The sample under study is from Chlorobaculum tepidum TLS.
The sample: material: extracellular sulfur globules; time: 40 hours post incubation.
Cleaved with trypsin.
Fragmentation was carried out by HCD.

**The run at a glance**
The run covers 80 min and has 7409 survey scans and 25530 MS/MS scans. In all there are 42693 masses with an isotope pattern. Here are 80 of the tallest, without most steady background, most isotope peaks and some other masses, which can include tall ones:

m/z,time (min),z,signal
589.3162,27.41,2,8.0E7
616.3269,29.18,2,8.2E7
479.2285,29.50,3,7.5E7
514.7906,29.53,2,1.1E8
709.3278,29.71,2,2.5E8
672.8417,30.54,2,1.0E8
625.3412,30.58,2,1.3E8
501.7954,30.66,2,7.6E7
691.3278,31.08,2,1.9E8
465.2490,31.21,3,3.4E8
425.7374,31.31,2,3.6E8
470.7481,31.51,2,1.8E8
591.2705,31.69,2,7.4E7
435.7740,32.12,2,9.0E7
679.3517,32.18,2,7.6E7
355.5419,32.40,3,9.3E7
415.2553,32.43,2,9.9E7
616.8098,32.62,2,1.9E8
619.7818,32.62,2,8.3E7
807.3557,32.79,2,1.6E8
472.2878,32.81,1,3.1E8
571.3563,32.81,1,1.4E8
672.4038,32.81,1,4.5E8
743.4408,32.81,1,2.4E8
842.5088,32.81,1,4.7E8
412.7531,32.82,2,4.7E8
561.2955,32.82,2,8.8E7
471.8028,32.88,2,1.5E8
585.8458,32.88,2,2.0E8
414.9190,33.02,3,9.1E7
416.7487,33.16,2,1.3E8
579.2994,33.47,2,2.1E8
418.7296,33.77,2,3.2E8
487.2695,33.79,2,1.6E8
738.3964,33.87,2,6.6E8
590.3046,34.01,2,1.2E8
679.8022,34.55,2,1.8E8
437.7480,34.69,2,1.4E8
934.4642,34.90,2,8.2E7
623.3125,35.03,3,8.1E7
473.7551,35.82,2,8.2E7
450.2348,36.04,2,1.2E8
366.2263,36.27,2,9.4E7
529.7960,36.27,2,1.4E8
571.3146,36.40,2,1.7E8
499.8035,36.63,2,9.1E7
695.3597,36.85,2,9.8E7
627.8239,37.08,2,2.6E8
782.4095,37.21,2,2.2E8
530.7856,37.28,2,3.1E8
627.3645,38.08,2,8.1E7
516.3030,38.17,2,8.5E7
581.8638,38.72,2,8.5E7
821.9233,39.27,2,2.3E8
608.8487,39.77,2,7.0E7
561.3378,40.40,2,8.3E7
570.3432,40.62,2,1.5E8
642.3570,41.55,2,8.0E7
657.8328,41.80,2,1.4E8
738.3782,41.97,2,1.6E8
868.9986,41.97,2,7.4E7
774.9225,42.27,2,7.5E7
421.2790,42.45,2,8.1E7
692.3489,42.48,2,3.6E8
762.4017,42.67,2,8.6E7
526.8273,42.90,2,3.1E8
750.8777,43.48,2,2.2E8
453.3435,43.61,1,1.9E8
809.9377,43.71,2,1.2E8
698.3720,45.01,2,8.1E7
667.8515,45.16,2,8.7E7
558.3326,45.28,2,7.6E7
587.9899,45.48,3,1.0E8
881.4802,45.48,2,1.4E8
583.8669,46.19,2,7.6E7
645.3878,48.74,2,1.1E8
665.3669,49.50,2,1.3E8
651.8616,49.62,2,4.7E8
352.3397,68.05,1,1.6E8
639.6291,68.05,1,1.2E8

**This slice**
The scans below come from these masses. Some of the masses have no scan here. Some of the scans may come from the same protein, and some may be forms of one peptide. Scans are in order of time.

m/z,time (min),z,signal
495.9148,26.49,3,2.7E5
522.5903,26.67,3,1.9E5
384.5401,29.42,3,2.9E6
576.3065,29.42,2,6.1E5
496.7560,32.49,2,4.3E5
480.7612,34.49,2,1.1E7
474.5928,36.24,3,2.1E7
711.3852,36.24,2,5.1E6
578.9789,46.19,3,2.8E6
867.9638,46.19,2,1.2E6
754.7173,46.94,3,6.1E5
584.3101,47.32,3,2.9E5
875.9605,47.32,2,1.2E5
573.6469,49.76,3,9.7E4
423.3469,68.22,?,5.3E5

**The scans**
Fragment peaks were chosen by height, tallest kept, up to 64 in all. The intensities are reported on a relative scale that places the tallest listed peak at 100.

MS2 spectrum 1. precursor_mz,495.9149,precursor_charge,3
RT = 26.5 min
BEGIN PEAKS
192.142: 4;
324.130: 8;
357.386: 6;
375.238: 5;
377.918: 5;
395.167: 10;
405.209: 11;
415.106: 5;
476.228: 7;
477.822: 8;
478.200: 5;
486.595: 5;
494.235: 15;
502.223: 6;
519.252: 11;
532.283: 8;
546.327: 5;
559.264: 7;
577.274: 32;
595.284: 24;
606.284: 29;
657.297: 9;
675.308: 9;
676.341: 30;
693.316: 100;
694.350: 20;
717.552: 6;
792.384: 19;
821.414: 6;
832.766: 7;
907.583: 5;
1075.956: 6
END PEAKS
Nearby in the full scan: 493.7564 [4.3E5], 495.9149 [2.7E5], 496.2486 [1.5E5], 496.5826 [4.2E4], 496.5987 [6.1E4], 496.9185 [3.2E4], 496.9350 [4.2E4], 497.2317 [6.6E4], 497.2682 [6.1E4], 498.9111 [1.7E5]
Peak assignments: 693.316 (y6); 577.274 (b6-H2O); 676.341 (b7-H2O); 606.284 (y5); 595.284 (b6); 694.350 (b7); 792.384 (y7); 494.235 (b5); 519.252 (y4); 405.209 (y3); 395.167 (b4); 675.308 (y6-H2O); 324.130 (b3); 476.228 (b5-H2O); 502.223 (y4-NH3)
Likeliest peptide: EGHAVTVVSSNTER [0.99]

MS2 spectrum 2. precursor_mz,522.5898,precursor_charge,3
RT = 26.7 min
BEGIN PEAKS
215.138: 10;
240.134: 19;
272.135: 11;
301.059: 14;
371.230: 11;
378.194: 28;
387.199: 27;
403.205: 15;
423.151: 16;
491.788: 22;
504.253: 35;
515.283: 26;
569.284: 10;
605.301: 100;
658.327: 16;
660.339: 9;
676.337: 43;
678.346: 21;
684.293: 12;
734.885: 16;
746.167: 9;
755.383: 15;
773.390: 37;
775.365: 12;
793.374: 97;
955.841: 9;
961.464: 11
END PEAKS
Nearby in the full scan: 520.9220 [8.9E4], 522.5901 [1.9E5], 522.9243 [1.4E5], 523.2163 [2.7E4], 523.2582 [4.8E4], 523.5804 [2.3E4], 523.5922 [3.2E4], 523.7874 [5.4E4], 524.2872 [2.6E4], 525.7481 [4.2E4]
Peak assignments: 605.301 (y5); 793.374 (b7); 676.337 (y6); 773.390 (y7); 504.253 (y4); 378.194 (y7-H2O++); 387.199 (y7++); 515.283 (b5); 678.346 (b6); 240.134 (b2-H2O); 423.151 (internal-SGYD); 658.327 (y6-H2O); 403.205 (y3); 755.383 (y7-H2O); 775.365 (b7-H2O); 371.230 (b3); 961.464 (b9); 272.135 (y2-NH3); 660.339 (b6-H2O)
Likeliest peptide: KEISGYDPATTNNR [0.99]

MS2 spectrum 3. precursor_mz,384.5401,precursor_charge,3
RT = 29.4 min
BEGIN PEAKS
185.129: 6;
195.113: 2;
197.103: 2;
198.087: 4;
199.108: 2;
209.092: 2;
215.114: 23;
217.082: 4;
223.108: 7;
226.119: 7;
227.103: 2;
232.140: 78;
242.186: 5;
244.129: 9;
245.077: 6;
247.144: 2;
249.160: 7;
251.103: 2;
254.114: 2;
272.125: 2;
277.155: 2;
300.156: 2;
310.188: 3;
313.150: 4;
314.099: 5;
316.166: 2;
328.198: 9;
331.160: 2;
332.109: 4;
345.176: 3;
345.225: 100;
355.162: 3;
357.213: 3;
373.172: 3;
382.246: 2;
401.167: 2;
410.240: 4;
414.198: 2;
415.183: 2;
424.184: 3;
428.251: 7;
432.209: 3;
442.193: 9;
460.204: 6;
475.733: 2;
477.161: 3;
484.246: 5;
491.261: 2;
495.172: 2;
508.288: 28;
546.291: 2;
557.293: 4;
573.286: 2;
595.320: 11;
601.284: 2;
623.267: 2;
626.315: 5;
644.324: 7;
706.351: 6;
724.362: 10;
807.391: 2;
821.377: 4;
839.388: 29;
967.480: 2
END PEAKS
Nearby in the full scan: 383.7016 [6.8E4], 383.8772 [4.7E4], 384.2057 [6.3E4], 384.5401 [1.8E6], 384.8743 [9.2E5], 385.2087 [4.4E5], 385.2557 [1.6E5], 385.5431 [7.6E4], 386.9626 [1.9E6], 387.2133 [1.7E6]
Peak assignments: 345.225 (y3); 232.140 (y2); 839.388 (y7); 508.288 (y4); 215.114 (y2-NH3); 595.320 (y5); 724.362 (y6); 328.198 (y3-NH3); 244.129 (internal-KD); 223.108 (internal-SY-CO); 644.324 (b6); 428.251 (b4); 249.160 (internal-YL-CO); 460.204 (internal-KDES); 185.129 (b2); 706.351 (y6-H2O); 245.077 (internal-DE); 626.315 (b6-H2O); 314.099 (internal-DES-H2O); 484.246 (y8++); 242.186 (internal-LK); 332.109 (internal-DES); 410.240 (b4-H2O); 821.377 (y7-H2O); 557.293 (b5); 217.082 (internal-ES); 357.213 (internal-LKD); 373.172 (internal-KDE); 355.162 (internal-KDE-H2O); 475.733 (y8-NH3++); 251.103 (internal-SY); 277.155 (internal-YL); 807.391 (b7); 491.261 (y4-NH3); 495.172 (internal-DESY); 967.480 (y8)
Likeliest peptide: ALKDESYLGR [0.99]

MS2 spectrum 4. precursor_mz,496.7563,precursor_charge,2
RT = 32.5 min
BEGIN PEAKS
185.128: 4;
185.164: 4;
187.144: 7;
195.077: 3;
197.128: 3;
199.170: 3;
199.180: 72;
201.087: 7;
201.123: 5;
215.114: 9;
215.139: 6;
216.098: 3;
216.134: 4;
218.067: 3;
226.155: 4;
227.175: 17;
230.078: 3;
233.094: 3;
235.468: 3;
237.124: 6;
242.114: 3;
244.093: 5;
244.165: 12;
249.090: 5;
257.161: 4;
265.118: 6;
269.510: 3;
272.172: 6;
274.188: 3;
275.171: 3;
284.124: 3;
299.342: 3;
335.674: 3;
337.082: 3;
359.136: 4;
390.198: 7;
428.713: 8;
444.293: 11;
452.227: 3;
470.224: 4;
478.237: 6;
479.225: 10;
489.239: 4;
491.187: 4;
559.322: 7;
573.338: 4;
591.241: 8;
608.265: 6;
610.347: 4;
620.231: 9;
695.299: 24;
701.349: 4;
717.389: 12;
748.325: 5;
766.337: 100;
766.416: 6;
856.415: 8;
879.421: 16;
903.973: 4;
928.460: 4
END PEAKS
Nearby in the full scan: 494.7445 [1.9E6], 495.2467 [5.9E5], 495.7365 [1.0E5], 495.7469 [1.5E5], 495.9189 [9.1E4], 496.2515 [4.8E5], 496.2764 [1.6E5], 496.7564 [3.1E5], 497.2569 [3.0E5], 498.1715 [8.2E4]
Peak assignments: 766.337 (y6); 199.180 (a2); 695.299 (y5); 227.175 (b2); 879.421 (y7); 591.241 (y4-NH3); 390.198 (y3); 608.265 (y4); 748.325 (y6-H2O); 244.093 (internal-NE); 491.187 (internal-ASW(diox)N); 185.128 (internal-LA); 216.098 (internal-NE-CO)
Likeliest peptide: LLASW(diox)NEK [0.90]

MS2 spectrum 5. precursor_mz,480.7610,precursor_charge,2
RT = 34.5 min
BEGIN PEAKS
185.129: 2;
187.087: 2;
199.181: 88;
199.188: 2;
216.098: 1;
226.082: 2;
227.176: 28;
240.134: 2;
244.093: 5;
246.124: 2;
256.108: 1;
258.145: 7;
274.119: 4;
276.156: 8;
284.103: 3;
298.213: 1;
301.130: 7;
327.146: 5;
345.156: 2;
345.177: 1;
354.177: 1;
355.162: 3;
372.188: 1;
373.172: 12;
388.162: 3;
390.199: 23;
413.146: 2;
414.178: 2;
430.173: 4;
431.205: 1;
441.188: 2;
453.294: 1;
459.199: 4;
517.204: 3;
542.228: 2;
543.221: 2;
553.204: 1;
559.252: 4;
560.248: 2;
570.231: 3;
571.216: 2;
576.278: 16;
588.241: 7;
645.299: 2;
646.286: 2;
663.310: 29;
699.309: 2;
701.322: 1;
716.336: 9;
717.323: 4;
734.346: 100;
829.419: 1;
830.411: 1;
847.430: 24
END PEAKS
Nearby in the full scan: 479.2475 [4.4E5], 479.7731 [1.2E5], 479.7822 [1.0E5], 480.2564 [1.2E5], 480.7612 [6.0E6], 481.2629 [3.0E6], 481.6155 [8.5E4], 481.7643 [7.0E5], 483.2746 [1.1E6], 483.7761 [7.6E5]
Against scan 4, the neutral mass is about 31.99 Da lighter. The peaks in common include scan 4's b2 and y3. Moved by the same mass: that scan's y4 to 576.278, y5 to 663.310, y6 to 734.346, y7 to 847.430.
Peak assignments: 734.346 (y6); 199.181 (a2); 663.310 (y5); 227.176 (b2); 847.430 (y7); 390.199 (y3); 576.278 (y4); 373.172 (y3-NH3); 716.336 (y6-H2O); 276.156 (y2); 258.145 (y2-H2O); 301.130 (internal-WN); 244.093 (internal-NE); 327.146 (internal-ASW-H2O); 717.323 (y6-NH3); 559.252 (y4-NH3); 459.199 (internal-ASWN); 274.119 (internal-SW); 430.173 (internal-WNE); 388.162 (internal-SWN); 517.204 (internal-SWNE); 185.129 (internal-LA); 246.124 (internal-SW-CO); 226.082 (internal-NE-H2O); 645.299 (y5-H2O); 646.286 (y5-NH3); 345.156 (internal-ASW); 256.108 (internal-SW-H2O); 372.188 (y3-H2O); 829.419 (y7-H2O); 830.411 (y7-NH3); 298.213 (b3); 216.098 (internal-NE-CO)
Likeliest peptide: LLASWNEK [0.99]

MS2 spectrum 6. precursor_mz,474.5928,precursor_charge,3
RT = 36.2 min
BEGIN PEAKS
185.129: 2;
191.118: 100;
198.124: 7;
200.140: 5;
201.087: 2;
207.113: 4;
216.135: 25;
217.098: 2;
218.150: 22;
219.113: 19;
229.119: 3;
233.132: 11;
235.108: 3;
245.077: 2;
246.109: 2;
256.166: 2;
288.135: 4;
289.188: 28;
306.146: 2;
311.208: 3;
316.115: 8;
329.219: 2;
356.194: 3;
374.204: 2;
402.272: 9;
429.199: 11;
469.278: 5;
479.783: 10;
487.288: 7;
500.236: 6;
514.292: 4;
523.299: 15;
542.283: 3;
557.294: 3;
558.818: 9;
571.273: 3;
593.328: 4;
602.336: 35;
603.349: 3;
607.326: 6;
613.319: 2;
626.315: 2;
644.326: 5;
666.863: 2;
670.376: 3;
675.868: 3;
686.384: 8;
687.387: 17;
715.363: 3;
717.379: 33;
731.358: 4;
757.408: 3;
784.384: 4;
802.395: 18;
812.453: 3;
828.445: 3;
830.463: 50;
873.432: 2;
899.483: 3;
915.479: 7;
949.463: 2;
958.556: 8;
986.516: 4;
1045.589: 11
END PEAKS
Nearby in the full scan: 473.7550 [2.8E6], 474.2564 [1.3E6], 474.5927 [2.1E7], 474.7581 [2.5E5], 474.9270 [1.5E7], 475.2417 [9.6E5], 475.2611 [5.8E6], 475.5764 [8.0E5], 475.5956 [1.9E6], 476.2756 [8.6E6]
Peak assignments: 191.118 (a2); 830.463 (y8); 602.336 (y12++); 717.379 (y7); 289.188 (y3); 216.135 (internal-SK); 218.150 (y2); 219.113 (b2); 687.387 (b7-H2O); 523.299 (y10++); 429.199 (internal-LDEA); 1045.589 (y10); 479.783 (y9++); 558.818 (y11++); 402.272 (y4); 958.556 (y9); 316.115 (internal-DEA); 198.124 (internal-SK-H2O); 200.140 (y2-H2O); 207.113 (internal-FS-CO); 288.135 (b3-H2O); 593.328 (y12-H2O++); 514.292 (y10-H2O++); 675.868 (y13++); 235.108 (internal-FS); 311.208 (internal-SKL-H2O); 229.119 (internal-LD); 812.453 (y8-H2O); 666.863 (y13-H2O++); 246.109 (internal-SAS); 245.077 (internal-DE); 185.129 (internal-AI); 374.204 (internal-SASK); 329.219 (internal-SKL); 949.463 (b9); 256.166 (internal-AIA); 306.146 (b3); 217.098 (internal-FS-H2O); 201.087 (internal-EA)
Likeliest peptide: AFSASKLDEAIAAK [0.99]

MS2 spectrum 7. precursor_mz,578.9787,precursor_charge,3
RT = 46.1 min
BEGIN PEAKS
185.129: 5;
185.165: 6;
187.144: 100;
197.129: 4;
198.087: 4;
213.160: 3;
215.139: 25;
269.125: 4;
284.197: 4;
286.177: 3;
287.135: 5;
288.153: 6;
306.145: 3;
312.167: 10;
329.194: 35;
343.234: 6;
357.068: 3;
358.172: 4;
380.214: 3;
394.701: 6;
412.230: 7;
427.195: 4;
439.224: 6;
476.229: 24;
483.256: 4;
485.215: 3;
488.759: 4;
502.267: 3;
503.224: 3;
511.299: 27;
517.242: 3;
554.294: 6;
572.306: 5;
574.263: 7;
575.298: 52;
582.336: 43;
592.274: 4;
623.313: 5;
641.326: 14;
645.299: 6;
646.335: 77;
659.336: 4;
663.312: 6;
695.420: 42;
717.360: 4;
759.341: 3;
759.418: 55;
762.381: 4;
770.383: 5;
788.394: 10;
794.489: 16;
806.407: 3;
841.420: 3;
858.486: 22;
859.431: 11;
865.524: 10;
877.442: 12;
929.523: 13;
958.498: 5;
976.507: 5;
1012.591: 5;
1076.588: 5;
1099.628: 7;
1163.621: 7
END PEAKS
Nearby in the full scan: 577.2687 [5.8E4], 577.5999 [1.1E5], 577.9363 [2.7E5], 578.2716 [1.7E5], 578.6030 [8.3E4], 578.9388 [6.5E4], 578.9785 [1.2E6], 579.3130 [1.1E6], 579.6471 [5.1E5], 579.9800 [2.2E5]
Peak assignments: 187.144 (a2); 646.335 (y6); 759.418 (y7); 575.298 (y5); 582.336 (y6-CH4SO); 695.420 (y7-CH4SO); 329.194 (y3); 511.299 (y5-CH4SO); 215.139 (b2); 476.229 (y4); 858.486 (y8); 794.489 (y8-CH4SO); 641.326 (b8-H2O); 929.523 (y9); 877.442 (b10); 859.431 (b10-H2O); 312.167 (y3-NH3); 788.394 (b9-H2O); 865.524 (y9-CH4SO); 412.230 (y4-CH4SO); 1099.628 (y11-CH4SO); 1163.621 (y11); 185.165 (internal-VL-CO); 288.153 (y5++); 554.294 (b7-H2O); 287.135 (internal-AGSA); 1076.588 (y10); 976.507 (b11); 958.498 (b11-H2O); 572.306 (b7); 1012.591 (y10-CH4SO); 185.129 (internal-IA); 284.197 (internal-AVL); 659.336 (b8); 197.129 (b2-H2O); 483.256 (b6-H2O); 306.145 (internal-ASF); 380.214 (y7++); 286.177 (b3); 806.407 (b9); 213.160 (internal-VL)
Likeliest peptide: TIAGSAASFAVLAVM(ox)PGR [0.99]

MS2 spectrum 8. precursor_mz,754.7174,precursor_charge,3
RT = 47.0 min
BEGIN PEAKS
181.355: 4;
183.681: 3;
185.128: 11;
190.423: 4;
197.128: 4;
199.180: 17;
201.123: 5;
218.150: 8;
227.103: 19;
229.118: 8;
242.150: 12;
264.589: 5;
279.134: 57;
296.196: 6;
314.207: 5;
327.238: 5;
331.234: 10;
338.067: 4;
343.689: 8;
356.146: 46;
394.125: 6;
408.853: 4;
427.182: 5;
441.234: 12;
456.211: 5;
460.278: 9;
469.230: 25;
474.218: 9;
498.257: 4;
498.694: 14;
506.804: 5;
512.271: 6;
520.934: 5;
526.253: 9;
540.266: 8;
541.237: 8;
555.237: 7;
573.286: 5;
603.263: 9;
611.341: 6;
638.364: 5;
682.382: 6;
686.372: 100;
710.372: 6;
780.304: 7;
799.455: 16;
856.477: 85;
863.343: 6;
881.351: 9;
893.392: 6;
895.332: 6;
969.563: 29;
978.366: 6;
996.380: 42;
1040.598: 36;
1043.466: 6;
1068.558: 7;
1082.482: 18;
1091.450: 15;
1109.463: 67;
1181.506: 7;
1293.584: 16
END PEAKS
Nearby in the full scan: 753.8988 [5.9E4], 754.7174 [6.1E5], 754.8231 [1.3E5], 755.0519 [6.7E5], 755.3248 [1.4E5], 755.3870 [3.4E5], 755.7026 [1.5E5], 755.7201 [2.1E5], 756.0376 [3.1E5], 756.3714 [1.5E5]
Peak assignments: 686.372 (y6); 856.477 (y8); 1109.463 (b9); 356.146 (internal-PEE); 996.380 (b8); 1040.598 (y10); 969.563 (y9); 469.230 (internal-LPEE); 227.103 (internal-PE); 1293.584 (b11); 799.455 (y7); 1091.450 (b9-H2O); 498.694 (b8++); 242.150 (internal-AIG); 185.128 (internal-IA); 331.234 (y3); 881.351 (b7); 603.263 (b5); 460.278 (y4); 474.218 (b4); 343.689 (y6++); 540.266 (internal-PEEIA); 218.150 (y2); 229.118 (internal-DL); 555.237 (b9++); 978.366 (b8-H2O); 394.125 (internal-YDD); 863.343 (b7-H2O); 456.211 (b4-H2O); 201.123 (y2-NH3); 314.207 (y3-NH3)
Likeliest peptide: TDKEEYDDLIAIGLPEEIAK [0.99]

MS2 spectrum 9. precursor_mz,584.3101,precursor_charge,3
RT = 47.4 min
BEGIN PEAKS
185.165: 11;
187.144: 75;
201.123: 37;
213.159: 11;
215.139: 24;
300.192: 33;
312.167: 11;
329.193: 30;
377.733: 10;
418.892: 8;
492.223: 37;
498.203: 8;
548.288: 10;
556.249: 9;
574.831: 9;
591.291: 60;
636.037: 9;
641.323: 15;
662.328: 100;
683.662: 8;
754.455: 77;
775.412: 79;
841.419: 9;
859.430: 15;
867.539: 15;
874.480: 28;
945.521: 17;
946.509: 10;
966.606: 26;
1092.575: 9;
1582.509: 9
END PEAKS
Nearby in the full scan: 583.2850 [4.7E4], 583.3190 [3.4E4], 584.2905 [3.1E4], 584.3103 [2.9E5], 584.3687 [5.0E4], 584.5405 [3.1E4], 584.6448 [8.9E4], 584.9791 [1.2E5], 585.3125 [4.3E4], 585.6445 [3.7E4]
Against scan 7, the neutral mass is about 15.99 Da heavier. Recurring here: that scan's b2 and y3. Shifted by that mass: that scan's y4 to 492.223, y5 to 591.291, y6 to 662.328, y7 to 775.412, y8 to 874.480.
Peak assignments: 662.328 (y6); 775.412 (y7); 187.144 (a2); 591.291 (y5); 492.223 (y4); 329.193 (y3); 874.480 (y8); 215.139 (b2); 945.521 (y9); 859.430 (b10-H2O); 641.323 (b8-H2O); 213.159 (internal-VL); 312.167 (y3-NH3); 185.165 (internal-VL-CO); 1092.575 (y10)
Likeliest peptide: TIAGSAASFAVLAVM(diox)PGR [0.90]

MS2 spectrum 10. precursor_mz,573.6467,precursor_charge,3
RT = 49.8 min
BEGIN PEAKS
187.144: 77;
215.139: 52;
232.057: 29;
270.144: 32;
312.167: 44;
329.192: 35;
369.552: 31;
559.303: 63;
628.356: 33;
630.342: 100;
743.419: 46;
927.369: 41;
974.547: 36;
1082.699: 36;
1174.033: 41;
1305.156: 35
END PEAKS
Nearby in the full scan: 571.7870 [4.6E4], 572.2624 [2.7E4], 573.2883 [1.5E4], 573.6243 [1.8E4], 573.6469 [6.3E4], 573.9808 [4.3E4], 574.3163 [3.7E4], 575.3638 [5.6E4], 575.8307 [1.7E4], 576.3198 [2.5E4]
Relative to scan 7, this peptide measures about 16.00 Da lighter. The peaks in common include that scan's b2 and y3. Moved by the same mass: scan 7's y5 to 559.303, y6 to 630.342, y7 to 743.419.
Peak assignments: 630.342 (y6); 187.144 (a2); 559.303 (y5); 215.139 (b2); 743.419 (y7); 312.167 (y3-NH3); 329.192 (y3)
Likeliest peptide: TIAGSAASFAVLAVMPGR [0.90]

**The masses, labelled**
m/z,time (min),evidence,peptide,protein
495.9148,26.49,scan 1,EGHAVTVVSSNTER,NmrA-like domain-containing protein (Q8KDG6)
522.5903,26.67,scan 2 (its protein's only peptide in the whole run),KEISGYDPATTNNR,rnhA (rests on one peptide)
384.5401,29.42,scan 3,ALKDESYLGR,NmrA-like domain-containing protein (Q8KDG6)
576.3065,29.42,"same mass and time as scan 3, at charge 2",ALKDESYLGR,NmrA-like domain-containing protein (Q8KDG6)
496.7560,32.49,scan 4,LLASW(diox)NEK,soxY
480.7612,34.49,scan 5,LLASWNEK,soxY
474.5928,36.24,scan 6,AFSASKLDEAIAAK,soxY
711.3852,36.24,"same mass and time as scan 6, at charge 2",AFSASKLDEAIAAK,soxY
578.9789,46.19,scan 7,TIAGSAASFAVLAVM(ox)PGR,soxY
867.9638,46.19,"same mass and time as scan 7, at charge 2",TIAGSAASFAVLAVM(ox)PGR,soxY
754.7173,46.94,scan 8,TDKEEYDDLIAIGLPEEIAK,NmrA-like domain-containing protein (Q8KDG6)
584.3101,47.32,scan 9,TIAGSAASFAVLAVM(diox)PGR,soxY
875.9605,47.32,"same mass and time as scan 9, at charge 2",TIAGSAASFAVLAVM(diox)PGR,soxY
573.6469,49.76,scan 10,TIAGSAASFAVLAVMPGR,soxY
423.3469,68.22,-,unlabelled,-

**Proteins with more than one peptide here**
- Scans 1, 3 and 8: 3 peptides of NmrA-like domain-containing protein (CT1084, Q8KDG6). These scans cover residues 23-36, 189-198 and 232-251 of its 295 residues.
- Scans 4, 5, 6, 7, 9 and 10: 3 peptides of Sulfur oxidation protein SoxY (soxY, Q8KDM9). These scans cover residues 11-50 of its 153 residues.